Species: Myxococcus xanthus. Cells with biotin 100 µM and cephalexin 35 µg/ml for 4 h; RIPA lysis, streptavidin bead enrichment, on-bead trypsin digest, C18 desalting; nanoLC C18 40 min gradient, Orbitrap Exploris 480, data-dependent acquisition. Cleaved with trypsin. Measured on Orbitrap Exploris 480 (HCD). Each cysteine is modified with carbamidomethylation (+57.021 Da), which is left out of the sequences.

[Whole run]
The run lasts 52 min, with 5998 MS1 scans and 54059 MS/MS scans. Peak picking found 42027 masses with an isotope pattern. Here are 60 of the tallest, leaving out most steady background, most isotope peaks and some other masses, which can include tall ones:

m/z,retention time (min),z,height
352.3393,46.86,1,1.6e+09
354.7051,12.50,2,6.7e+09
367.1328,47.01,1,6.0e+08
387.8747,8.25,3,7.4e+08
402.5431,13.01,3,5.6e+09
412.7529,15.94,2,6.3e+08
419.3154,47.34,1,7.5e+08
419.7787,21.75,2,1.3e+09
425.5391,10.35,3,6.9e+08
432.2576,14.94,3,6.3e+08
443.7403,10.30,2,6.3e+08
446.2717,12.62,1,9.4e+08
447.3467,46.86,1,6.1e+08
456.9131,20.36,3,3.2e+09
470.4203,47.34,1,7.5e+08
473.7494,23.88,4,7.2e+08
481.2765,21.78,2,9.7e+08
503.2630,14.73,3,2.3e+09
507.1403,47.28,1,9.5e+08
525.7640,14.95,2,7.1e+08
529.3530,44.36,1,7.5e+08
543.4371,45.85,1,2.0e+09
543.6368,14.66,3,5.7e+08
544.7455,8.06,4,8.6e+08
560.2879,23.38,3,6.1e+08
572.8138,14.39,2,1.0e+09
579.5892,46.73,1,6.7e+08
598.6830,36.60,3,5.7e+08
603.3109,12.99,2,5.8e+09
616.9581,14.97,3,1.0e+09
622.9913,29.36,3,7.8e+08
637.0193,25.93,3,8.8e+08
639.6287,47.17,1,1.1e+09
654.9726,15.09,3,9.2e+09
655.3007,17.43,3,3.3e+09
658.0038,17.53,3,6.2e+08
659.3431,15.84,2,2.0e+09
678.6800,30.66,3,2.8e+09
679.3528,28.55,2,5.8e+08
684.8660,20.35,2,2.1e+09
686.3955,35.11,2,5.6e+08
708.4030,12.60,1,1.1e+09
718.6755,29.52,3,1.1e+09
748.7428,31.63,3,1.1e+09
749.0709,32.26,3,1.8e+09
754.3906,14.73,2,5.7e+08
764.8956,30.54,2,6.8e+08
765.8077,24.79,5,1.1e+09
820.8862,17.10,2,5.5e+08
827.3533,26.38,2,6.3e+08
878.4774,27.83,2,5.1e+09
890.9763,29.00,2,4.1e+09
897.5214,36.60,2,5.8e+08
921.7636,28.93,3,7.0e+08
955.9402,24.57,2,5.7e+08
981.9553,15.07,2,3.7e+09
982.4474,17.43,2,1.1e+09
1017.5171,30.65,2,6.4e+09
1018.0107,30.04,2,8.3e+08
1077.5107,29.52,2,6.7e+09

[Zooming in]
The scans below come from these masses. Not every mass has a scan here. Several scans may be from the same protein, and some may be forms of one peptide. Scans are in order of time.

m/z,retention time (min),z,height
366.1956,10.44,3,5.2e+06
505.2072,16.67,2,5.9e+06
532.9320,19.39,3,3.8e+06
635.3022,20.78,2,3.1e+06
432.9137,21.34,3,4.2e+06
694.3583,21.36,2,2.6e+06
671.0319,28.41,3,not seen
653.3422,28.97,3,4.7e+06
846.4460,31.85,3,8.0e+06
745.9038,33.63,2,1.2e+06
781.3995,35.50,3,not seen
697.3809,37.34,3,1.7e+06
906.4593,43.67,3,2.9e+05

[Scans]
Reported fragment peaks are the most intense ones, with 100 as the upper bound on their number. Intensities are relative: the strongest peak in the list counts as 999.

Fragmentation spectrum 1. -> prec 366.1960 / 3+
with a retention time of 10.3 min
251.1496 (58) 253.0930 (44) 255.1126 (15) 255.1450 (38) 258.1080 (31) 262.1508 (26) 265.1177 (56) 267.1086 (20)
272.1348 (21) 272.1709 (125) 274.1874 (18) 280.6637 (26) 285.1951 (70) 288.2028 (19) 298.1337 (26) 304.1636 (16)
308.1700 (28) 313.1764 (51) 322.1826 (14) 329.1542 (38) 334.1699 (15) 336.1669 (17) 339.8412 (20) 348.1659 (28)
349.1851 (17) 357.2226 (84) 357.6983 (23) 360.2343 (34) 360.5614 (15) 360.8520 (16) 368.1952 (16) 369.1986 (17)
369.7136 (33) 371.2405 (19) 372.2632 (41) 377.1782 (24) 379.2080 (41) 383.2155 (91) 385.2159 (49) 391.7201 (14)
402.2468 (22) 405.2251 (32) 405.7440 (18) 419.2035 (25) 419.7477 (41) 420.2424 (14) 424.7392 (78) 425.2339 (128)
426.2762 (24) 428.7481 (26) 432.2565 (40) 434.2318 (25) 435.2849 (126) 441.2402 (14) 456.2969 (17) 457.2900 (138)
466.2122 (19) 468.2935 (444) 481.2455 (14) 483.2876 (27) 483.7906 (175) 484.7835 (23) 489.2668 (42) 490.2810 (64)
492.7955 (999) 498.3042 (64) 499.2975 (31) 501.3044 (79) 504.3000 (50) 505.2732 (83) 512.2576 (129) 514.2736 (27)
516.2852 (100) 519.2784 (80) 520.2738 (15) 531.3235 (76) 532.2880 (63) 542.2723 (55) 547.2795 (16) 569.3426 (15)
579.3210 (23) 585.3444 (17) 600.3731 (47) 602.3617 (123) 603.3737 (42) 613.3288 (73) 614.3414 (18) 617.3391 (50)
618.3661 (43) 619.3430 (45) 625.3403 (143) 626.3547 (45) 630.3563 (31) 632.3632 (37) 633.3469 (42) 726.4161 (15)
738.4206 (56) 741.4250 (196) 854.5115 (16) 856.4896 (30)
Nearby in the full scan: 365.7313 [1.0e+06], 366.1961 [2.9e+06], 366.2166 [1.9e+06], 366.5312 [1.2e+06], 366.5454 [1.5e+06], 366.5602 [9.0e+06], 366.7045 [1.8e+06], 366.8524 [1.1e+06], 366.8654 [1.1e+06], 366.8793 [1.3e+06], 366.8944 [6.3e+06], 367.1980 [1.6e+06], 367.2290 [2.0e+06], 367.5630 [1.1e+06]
First choice: TEQIIEHAR
Chance of being right: 90%
Other contenders: nothing close
Marked peaks:
304.1636: y5-H2O^2
313.1764: y5^2
369.7136: y6^2
383.2155: y3
424.7392: y7-H2O^2
425.2339: y7-NH3^2
489.2668: y8-H2O^2
512.2576: y4
625.3403: y5
738.4206: y6
Another precursor seems to contribute: IDRIVEKPK [z=3] - y3 372.2632, b3 385.2159, b4 498.3042, y4 501.3044, y5 600.3731, b6 726.4161, b7 854.5115

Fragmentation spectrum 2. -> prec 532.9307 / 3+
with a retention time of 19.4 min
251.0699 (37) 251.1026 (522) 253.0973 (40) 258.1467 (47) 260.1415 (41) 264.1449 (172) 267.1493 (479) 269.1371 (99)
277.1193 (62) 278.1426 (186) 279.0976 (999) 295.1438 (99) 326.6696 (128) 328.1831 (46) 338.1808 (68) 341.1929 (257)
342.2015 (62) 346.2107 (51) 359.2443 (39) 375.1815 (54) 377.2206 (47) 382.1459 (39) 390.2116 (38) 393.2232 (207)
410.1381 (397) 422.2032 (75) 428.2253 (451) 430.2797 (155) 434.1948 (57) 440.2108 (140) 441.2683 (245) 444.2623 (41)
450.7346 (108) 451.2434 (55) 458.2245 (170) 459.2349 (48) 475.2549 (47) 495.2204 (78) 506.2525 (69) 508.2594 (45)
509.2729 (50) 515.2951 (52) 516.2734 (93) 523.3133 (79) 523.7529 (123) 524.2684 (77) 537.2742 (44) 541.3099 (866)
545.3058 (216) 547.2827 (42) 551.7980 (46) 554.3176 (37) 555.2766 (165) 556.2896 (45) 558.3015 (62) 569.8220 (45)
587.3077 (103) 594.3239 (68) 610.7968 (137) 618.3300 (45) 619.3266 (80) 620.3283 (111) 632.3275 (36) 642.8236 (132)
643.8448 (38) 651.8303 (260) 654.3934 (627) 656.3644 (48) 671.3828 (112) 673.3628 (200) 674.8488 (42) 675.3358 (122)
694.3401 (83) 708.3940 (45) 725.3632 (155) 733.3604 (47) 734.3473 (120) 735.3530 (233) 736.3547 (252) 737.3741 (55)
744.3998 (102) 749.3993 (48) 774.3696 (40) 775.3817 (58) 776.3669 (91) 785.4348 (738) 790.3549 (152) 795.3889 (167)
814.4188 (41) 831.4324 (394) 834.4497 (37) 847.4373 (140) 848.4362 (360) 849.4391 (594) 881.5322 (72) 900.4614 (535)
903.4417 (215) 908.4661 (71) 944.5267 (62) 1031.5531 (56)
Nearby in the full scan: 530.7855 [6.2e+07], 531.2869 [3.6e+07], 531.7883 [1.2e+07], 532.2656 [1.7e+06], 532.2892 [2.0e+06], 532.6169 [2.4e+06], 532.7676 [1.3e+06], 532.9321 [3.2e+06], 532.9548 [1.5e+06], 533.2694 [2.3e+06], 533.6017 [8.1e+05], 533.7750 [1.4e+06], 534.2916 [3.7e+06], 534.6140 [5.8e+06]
First choice: FFEAAKLDAEEAQK
Chance of being right: 90%
Other contenders: nothing close
Marked peaks:
258.1467: y2-NH3
267.1493: a2
295.1438: b2
346.2107: y3
458.2245: y4-NH3
475.2549: y4
495.2204: b4
516.2734: y9^2
551.7980: y10^2
587.3077: y11^2
642.8236: y12-H2O^2
651.8303: y12^2
675.3358: y6
725.3632: y13^2
790.3549: y7
903.4417: y8
1031.5531: y9
Another precursor seems to contribute: PTASTPPISAQDALAR [z=3] - y4 430.2797, y5 545.3058, b6 555.2766, y6 673.3628, y7 744.3998, y8 831.4324

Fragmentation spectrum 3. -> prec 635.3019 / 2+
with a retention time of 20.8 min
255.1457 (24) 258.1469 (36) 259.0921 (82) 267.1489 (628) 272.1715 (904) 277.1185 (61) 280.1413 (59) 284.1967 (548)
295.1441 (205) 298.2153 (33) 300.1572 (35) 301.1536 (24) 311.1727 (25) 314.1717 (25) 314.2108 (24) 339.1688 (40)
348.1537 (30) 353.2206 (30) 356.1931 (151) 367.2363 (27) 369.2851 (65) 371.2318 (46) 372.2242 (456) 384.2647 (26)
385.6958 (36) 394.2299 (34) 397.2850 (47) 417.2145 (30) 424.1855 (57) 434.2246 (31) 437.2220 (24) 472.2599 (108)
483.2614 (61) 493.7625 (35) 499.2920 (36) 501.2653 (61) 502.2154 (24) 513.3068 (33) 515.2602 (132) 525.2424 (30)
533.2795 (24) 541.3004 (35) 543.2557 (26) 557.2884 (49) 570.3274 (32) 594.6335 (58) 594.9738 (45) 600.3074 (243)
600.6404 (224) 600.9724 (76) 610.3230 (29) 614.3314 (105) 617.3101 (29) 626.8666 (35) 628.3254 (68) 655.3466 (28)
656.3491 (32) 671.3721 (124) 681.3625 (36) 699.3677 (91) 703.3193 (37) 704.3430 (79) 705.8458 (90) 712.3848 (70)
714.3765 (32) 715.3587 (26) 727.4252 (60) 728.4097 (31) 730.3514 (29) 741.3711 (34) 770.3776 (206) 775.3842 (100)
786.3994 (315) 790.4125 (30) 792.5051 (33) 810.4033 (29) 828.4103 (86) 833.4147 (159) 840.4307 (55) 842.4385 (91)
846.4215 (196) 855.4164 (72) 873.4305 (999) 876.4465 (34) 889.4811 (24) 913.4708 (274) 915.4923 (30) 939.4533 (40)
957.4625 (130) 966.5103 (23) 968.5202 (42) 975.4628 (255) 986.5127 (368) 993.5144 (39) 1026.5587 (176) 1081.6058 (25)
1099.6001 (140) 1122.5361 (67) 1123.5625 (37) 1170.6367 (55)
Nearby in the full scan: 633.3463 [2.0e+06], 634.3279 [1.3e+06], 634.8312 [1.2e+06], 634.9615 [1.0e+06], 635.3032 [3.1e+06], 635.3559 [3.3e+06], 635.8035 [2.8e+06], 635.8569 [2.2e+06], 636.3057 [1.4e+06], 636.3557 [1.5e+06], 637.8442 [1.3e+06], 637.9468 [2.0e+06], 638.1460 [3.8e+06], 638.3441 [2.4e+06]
First choice: FFEAAKLDAEE
Chance of being right: 99%
Other contenders: nothing close
Marked peaks:
259.0921: y2-H2O
267.1489: a2
295.1441: b2
339.1688: b6-NH3^2
424.1855: b3
704.3430: y6
775.3842: y7
790.4125: b7-NH3
828.4103: y8-H2O
846.4215: y8
957.4625: y9-H2O
975.4628: y9
993.5144: b9
1122.5361: b10

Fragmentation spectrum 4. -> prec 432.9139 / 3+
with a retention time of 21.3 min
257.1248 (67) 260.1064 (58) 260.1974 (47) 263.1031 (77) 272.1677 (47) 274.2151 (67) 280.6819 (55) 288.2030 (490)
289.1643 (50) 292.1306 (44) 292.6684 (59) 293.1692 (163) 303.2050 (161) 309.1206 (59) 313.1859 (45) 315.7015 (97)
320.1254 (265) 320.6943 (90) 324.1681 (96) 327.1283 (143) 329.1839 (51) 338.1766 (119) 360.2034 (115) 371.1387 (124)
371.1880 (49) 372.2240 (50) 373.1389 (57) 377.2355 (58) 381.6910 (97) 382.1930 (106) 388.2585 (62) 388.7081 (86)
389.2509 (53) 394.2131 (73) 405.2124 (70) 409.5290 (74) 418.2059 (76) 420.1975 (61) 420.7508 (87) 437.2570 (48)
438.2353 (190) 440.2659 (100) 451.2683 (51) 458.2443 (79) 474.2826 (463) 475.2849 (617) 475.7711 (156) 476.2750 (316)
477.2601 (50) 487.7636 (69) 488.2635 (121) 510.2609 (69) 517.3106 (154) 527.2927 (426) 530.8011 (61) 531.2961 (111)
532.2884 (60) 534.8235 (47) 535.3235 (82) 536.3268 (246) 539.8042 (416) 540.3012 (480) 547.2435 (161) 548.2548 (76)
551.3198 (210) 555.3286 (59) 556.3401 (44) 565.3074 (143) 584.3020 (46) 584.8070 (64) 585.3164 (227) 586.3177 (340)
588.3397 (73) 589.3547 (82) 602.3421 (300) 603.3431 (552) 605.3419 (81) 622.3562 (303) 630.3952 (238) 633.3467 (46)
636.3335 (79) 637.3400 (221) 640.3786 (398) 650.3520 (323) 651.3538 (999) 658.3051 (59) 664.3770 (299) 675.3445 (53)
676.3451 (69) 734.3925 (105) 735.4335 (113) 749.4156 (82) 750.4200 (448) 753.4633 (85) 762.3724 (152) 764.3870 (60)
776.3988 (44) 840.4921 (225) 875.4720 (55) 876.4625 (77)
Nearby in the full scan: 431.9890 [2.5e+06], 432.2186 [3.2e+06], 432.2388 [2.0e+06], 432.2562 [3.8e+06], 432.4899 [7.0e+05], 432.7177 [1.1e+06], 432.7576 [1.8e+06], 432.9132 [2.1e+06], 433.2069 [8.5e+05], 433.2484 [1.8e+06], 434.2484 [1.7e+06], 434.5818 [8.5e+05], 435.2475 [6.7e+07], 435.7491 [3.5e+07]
First choice: SIQQSLLSHVGK
Chance of being right: 99%
Other contenders: nothing close
Marked peaks:
303.2050: y3
320.6943: y6^2
324.1681: internal SHV
329.1839: b3
377.2355: y7^2
420.7508: y8^2
440.2659: y4
451.2683: internal LLSH
475.7711: y9-H2O^2
476.2750: y9-NH3^2
510.2609: y5-NH3
527.2927: y5
539.8042: y10-H2O^2
540.3012: y10-NH3^2
605.3419: y11^2
622.3562: y6-H2O
640.3786: y6
753.4633: y7
840.4921: y8
Another precursor seems to contribute: FKAQIYVLSKEEGGR [z=4] - y3 289.1643, y4 418.2059, y6 675.3445, y7 762.3724

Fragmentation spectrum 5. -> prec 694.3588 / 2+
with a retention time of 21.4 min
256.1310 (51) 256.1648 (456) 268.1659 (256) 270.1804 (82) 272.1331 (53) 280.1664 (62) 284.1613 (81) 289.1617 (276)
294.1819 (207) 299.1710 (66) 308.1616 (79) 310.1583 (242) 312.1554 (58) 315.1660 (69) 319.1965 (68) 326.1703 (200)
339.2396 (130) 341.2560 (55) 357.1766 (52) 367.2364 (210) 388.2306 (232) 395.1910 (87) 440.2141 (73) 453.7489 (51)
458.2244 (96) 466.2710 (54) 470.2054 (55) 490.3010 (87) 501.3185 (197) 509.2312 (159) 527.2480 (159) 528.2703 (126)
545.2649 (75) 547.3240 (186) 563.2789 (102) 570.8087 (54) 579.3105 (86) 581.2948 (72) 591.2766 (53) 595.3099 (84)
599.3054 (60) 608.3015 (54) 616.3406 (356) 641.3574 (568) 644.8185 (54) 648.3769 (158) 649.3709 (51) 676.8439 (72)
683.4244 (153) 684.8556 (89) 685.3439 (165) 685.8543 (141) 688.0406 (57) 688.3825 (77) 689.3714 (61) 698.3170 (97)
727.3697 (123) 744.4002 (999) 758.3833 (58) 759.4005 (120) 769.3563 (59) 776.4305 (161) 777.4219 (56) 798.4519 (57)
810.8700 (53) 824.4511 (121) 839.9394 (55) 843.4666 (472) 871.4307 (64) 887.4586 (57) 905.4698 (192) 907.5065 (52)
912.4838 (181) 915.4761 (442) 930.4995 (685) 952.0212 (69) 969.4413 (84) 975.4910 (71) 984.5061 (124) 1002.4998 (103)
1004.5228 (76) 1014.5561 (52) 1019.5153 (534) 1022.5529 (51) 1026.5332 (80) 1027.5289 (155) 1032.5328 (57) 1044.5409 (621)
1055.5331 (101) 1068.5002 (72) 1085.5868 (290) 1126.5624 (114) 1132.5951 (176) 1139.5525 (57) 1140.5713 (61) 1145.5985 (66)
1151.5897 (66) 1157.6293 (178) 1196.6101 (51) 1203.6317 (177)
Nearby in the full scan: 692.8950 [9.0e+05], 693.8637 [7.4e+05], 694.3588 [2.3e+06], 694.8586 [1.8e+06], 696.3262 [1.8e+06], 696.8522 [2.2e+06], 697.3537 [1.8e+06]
First choice: ETLNSVQDLVNR
Chance of being right: 99%
Other contenders: nothing close
Marked peaks:
272.1331: y2-NH3
289.1617: y2
315.1660: internal LNS
326.1703: b3-H2O
357.1766: internal QDL
388.2306: y3
440.2141: b4-H2O
458.2244: b4
501.3185: y4
527.2480: b5-H2O
570.8087: y10-NH3^2
579.3105: y10^2
616.3406: y5
685.8543: parent-NH3^2
727.3697: y6-NH3
744.4002: y6
843.4666: y7
912.4838: y8-H2O
930.4995: y8
1026.5332: y9-H2O
1044.5409: y9
1157.6293: y10

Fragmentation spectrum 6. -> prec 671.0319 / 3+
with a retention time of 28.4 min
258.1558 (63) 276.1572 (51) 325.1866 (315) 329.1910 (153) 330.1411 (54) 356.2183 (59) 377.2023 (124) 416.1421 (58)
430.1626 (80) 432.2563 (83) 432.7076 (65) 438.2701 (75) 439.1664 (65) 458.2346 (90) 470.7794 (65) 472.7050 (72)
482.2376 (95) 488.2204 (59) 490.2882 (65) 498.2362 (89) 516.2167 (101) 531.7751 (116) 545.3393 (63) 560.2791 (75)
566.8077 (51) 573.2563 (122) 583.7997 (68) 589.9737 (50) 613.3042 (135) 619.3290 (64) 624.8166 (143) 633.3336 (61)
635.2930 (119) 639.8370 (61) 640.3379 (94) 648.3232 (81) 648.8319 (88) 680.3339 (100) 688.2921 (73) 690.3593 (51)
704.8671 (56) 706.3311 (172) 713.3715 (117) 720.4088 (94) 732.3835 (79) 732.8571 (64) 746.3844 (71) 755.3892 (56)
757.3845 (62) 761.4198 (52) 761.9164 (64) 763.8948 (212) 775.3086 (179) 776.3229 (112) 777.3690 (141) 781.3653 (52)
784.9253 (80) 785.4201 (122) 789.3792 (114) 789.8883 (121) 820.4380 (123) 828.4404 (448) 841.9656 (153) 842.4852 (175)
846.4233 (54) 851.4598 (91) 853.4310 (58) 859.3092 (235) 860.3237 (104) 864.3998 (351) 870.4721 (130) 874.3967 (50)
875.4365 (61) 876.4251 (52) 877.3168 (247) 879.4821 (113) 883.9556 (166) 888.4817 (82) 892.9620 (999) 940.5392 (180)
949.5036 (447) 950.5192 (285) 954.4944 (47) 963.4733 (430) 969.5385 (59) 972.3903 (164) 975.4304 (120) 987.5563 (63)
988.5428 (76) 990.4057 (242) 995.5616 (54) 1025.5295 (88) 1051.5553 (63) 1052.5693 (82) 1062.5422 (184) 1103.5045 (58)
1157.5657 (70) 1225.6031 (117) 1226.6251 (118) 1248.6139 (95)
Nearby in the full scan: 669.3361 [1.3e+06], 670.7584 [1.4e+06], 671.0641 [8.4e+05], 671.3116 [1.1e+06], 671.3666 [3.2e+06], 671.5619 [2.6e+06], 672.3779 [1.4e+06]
First choice: ILESEGRPLHFLEITEK
Chance of being right: 99%
Other contenders: nothing close
Marked peaks:
276.1572: y2
356.2183: b3
377.2023: y3
490.2882: y4
566.8077: b10^2
619.3290: y5
640.3379: b11^2
720.4088: y12^2
784.9253: y13^2
785.4201: b7
828.4404: y14^2
879.4821: y7
883.9556: y15-H2O^2
892.9620: y15^2
949.5036: y16^2
995.5616: b9
Another precursor seems to contribute: EGLFKAEIVPVQIPGKKPEDVVTVSDDEGPR [z=5] - y3 329.1910, y4 458.2346, y6 688.2921, b8 888.4817, b9 987.5563

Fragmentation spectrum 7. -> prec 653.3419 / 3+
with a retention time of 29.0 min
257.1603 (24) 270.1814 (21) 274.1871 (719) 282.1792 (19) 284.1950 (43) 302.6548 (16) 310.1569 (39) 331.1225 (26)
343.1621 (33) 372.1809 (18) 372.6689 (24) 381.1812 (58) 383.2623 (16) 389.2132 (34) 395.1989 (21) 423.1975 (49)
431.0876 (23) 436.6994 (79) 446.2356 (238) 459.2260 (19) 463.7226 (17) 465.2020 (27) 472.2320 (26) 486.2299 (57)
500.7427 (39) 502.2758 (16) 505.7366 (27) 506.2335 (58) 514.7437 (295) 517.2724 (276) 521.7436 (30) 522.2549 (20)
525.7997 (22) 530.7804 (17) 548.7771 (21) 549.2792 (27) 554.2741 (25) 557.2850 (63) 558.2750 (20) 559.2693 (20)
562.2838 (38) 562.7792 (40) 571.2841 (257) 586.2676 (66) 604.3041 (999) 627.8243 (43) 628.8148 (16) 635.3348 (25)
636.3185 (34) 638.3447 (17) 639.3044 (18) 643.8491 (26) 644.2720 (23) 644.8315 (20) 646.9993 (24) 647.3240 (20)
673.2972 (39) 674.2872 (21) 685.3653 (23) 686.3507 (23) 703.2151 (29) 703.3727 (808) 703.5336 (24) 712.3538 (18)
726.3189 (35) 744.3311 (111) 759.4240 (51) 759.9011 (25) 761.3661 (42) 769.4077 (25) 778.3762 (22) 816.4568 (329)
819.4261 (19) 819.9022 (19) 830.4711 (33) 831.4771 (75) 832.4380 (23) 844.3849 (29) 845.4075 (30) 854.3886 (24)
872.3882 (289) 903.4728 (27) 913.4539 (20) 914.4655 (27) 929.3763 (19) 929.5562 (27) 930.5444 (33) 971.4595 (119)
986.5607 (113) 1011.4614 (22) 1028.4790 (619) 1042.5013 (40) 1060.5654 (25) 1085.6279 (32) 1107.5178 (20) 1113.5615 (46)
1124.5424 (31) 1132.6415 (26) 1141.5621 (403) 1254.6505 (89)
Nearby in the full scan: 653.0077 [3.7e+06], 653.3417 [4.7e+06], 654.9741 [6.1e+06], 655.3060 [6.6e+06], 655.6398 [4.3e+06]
First choice: DLGHYSAQVGLLVSAGDVR picked at isotope +1
Chance of being right: 99%
Other contenders: nothing close
Marked peaks:
257.1603: y2-NH3
270.1814: internal VGL
274.1871: y2
284.1950: internal GLL
302.6548: y6^2
331.1225: internal SAGD
343.1621: internal AGDV
372.6689: b7^2
383.2623: internal VGLL
389.2132: y3
423.1975: b4
436.6994: b8^2
446.2356: y4
486.2299: b9^2
505.7366: b10-H2O^2
506.2335: b10-NH3^2
514.7437: b10^2
517.2724: y5
562.2838: b11-H2O^2
571.2841: b11^2
586.2676: b5
604.3041: y6
627.8243: b12^2
646.9993: parent-H2O^3
673.2972: b6
685.3653: y7-H2O
686.3507: y7-NH3
703.3727: y7
726.3189: b7-H2O
744.3311: b7
816.4568: y8
872.3882: b8
971.4595: b9
986.5607: y10
1011.4614: b10-NH3
1028.4790: b10
1085.6279: y11
1113.5615: a11
1124.5424: b11-NH3
1141.5621: b11
1254.6505: b12

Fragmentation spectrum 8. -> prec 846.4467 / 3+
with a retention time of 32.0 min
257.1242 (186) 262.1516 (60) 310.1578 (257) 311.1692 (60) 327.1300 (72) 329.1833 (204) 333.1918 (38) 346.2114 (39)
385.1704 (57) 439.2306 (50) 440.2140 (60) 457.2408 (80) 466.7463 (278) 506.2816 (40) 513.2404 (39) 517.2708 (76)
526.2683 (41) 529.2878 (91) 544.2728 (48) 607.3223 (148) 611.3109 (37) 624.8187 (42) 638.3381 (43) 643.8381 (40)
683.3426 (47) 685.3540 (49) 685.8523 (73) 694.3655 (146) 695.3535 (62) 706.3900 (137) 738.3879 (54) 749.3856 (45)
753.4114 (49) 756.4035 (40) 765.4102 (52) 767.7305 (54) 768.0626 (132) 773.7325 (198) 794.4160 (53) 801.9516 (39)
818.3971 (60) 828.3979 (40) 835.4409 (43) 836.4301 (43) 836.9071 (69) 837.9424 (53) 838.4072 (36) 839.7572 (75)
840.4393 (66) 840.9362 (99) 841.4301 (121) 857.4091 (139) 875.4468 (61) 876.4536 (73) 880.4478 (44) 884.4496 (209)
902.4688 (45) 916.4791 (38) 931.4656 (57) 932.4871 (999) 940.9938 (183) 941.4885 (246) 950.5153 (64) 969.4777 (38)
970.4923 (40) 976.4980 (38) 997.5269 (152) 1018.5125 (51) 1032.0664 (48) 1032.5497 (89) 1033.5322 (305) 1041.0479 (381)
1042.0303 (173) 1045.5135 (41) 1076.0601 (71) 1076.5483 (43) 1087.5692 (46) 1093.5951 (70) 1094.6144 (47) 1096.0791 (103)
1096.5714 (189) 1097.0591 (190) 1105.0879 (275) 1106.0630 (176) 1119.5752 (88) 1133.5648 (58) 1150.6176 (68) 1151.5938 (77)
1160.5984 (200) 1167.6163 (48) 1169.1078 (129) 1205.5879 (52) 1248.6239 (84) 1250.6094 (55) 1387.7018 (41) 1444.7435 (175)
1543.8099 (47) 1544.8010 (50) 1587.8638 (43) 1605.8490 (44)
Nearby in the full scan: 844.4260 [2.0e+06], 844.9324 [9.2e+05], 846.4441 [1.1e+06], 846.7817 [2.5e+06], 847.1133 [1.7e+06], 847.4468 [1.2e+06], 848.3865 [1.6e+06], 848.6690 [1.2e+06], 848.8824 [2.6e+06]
Against scan 4, this peptide measures about 1240.60 Da heavier. Shared peaks include scan 4's b3. Moved by the same mass, divided by the ion's charge: that scan's y3 to 1543.8099 (y12 here), y6^2 to 940.9938 (y15^2 here), y7^2 to 997.5269 (y16^2 here), y8^2 to 1041.0479 (y17^2 here).
First choice: SIQQSLLSHVGK[+226.0776]TPEVTMLSR
Chance of being right: 90%
Other contenders: nothing close
Marked peaks:
257.1242: internal QQ
262.1516: y2
311.1692: b3-H2O
329.1833: b3
439.2306: b4-H2O
440.2140: b4-NH3
457.2408: b4
466.7463: y8^2
506.2816: y4
517.2708: y9^2
526.2683: b5-H2O
544.2728: b5
607.3223: y5
685.3540: y10-H2O^2
685.8523: y10-NH3^2
694.3655: y10^2
706.3900: y6
753.4114: b7-NH3
794.4160: b13-H2O^2
818.3971: y7-NH3
835.4409: y7
840.4393: parent-H2O^3
840.9362: y13^2
875.4468: y14-H2O^2
884.4496: y14^2
916.4791: b15^2
932.4871: y8
940.9938: y15^2
941.4885: y15^2+i
997.5269: y16^2
1032.5497: y17-NH3^2
1033.5322: y9
1041.0479: y17^2
1093.5951: b10
1096.0791: y18-H2O^2
1096.5714: y18-NH3^2
1105.0879: y18^2
1150.6176: b11
1160.5984: y19-NH3^2
1169.1078: y19^2
1387.7018: y10
1444.7435: y11
1543.8099: y12
1544.8010: y12+i
1605.8490: b13

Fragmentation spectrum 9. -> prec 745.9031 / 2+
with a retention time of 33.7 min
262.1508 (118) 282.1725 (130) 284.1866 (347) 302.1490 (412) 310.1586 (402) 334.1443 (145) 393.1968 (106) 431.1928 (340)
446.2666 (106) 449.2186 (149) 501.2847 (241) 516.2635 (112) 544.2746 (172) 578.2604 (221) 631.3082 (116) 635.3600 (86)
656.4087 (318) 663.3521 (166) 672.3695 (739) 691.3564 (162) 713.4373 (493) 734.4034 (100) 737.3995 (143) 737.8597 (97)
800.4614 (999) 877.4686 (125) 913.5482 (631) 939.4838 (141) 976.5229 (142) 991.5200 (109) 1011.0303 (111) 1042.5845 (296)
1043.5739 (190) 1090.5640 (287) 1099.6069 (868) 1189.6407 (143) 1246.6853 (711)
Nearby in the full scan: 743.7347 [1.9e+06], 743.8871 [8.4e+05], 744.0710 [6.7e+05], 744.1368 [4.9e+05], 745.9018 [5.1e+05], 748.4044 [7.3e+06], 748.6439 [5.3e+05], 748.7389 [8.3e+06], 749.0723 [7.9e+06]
First choice: FPFGELSGPILSAR
Chance of being right: 99%
Other contenders: nothing close
Marked peaks:
302.1490: internal PFG
431.1928: internal PFGE
446.2666: y4
449.2186: b4
544.2746: internal PFGEL
578.2604: b5
631.3082: internal PFGELS
656.4087: y6
663.3521: a6
672.3695: y13^2
691.3564: b6
713.4373: y7
737.3995: parent-NH3^2
800.4614: y8
913.5482: y9
1042.5845: y10
1099.6069: y11
1246.6853: y12

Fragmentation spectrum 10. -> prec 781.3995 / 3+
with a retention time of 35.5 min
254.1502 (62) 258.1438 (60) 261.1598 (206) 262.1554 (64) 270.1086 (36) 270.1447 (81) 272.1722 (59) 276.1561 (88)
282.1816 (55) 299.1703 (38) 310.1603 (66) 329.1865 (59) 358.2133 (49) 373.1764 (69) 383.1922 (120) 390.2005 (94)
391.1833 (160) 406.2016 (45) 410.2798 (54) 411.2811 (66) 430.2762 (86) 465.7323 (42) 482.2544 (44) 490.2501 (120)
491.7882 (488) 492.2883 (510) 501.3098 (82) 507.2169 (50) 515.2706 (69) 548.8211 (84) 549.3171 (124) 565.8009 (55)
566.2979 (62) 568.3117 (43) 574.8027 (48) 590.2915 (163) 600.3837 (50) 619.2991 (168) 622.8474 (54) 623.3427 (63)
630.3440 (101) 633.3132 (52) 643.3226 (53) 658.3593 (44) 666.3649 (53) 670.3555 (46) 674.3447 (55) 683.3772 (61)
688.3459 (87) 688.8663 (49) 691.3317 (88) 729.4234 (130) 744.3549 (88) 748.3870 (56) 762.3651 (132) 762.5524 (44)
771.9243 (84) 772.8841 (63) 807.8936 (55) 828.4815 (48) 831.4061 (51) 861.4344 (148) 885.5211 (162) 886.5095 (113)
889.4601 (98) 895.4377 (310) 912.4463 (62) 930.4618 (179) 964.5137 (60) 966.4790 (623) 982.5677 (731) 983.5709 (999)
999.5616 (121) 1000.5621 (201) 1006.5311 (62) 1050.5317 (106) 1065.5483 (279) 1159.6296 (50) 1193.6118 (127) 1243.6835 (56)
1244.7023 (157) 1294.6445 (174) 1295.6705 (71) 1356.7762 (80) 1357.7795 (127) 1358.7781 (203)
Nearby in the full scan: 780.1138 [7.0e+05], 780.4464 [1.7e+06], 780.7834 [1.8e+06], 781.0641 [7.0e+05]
First choice: FLEAETAVSVTQVALYEVDEK picked at isotope +1
Chance of being right: 99%
Other contenders: nothing close
Marked peaks:
258.1438: y2-H2O
261.1598: b2
276.1561: y2
299.1703: internal QVA
373.1764: y3-H2O
390.2005: b3
391.1833: y3
490.2501: y4
590.2915: b5
619.2991: y5
691.3317: b6
744.3549: b7-H2O
762.3651: b7
861.4344: b8
895.4377: y7
930.4618: b9-H2O
966.4790: y8
1065.5483: y9
1193.6118: y10
1294.6445: y11

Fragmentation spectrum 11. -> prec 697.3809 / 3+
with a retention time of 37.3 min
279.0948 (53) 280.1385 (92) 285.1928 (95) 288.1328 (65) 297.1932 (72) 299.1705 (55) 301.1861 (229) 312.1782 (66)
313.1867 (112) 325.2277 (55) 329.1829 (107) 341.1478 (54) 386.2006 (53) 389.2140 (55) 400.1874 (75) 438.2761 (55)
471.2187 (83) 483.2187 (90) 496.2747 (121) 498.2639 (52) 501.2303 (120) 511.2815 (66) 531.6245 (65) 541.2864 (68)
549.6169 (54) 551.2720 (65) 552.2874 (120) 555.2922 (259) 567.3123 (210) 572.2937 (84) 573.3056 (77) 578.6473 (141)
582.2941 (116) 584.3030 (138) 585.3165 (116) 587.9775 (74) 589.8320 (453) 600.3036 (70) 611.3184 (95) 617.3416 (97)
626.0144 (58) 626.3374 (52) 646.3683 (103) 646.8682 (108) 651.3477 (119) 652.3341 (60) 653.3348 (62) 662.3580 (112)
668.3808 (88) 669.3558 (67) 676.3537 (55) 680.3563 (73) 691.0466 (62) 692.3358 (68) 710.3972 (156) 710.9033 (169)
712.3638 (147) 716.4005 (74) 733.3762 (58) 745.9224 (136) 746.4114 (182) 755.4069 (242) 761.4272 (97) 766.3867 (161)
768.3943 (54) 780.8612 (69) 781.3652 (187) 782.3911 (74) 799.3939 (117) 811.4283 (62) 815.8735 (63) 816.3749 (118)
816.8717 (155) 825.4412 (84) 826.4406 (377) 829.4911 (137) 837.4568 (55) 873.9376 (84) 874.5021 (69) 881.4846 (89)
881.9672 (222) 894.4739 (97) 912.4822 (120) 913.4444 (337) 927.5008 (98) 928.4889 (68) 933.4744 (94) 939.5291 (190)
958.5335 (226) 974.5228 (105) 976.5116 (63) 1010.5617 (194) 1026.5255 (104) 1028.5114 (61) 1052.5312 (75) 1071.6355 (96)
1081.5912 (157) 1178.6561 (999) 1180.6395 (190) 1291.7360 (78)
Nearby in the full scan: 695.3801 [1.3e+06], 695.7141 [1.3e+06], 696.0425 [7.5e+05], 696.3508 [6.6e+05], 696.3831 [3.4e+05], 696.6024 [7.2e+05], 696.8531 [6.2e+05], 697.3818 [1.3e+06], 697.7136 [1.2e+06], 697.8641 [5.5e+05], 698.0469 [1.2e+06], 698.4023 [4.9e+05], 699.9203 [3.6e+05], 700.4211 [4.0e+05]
First choice: TGGLGDVAGALPAALASLGHDVK
Chance of being right: 99%
Other contenders: nothing close
Marked peaks:
299.1705: internal VAGA
301.1861: a4
313.1867: internal AGAL
329.1829: b4
386.2006: b5
483.2187: b6-H2O
498.2639: y4
501.2303: b6
555.2922: y5
582.2941: b7-H2O
589.8320: y12^2
600.3036: b7
646.3683: y13^2
646.8682: y13^2+i
651.3477: y6-NH3
653.3348: b8-H2O
668.3808: y6
710.3972: y15^2
710.9033: y15^2+i
745.9224: y16^2
755.4069: y7
799.3939: b10
826.4406: y8
881.4846: y19^2
894.4739: b11-H2O
912.4822: b11
939.5291: y9
1010.5617: y10
1081.5912: y11
1178.6561: y12
1291.7360: y13

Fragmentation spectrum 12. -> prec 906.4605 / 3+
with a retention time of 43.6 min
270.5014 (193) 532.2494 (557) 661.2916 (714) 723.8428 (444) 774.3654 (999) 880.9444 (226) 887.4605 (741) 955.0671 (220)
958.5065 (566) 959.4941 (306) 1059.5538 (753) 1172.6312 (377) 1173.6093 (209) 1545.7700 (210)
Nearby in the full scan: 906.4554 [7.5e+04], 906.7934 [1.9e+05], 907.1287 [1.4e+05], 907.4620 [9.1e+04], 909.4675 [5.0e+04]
First choice: VKELCAEDTTVEAVLTALLEDNQR
Chance of being right: 90%
Other contenders: nothing close
Marked peaks:
532.2494: y4
661.2916: y5
723.8428: b13^2
774.3654: y6
887.4605: y7
958.5065: y8
1059.5538: y9
1172.6312: y10
1545.7700: b14

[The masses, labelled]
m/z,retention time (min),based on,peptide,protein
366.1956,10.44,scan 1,TEQIIEHAR,HTH HARE-type domain-containing protein (Q1D4U3)
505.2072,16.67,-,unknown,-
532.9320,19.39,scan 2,FFEAAKLDAEEAQK,HTH HARE-type domain-containing protein (Q1D4U3)
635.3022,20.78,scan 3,FFEAAKLDAEE,HTH HARE-type domain-containing protein (Q1D4U3)
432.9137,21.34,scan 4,SIQQSLLSHVGK,HTH HARE-type domain-containing protein (Q1D4U3)
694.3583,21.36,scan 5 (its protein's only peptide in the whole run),ETLNSVQDLVNR,DUF4476 domain-containing protein (A0AAE6G3V7) (rests on one peptide)
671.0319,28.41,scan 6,ILESEGRPLHFLEITEK,HTH HARE-type domain-containing protein (Q1D4U3)
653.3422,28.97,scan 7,DLGHYSAQVGLLVSAGDVR picked at isotope +1,HTH HARE-type domain-containing protein (Q1D4U3)
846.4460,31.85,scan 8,SIQQSLLSHVGK[+226.0776]TPEVTMLSR,HTH HARE-type domain-containing protein (Q1D4U3)
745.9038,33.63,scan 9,FPFGELSGPILSAR,glgA
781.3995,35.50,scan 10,FLEAETAVSVTQVALYEVDEK picked at isotope +1,HTH HARE-type domain-containing protein (Q1D4U3)
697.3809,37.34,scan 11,TGGLGDVAGALPAALASLGHDVK,glgA
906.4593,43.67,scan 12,VKELCAEDTTVEAVLTALLEDNQR,HTH HARE-type domain-containing protein (Q1D4U3)

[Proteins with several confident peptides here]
- Scans 1, 2, 3, 4, 6, 7, 8, 10 and 12: 9 peptides of HTH HARE-type domain-containing protein (MXAN_4155, Q1D4U3). These scans cover residues 10-47, 159-191, 354-372 and 398-432 of its 807 residues.
- Scans 9 and 11: 2 peptides of Glycogen synthase (glgA, Q1DCS0). These scans cover residues 16-38 and 64-77 of its 477 residues.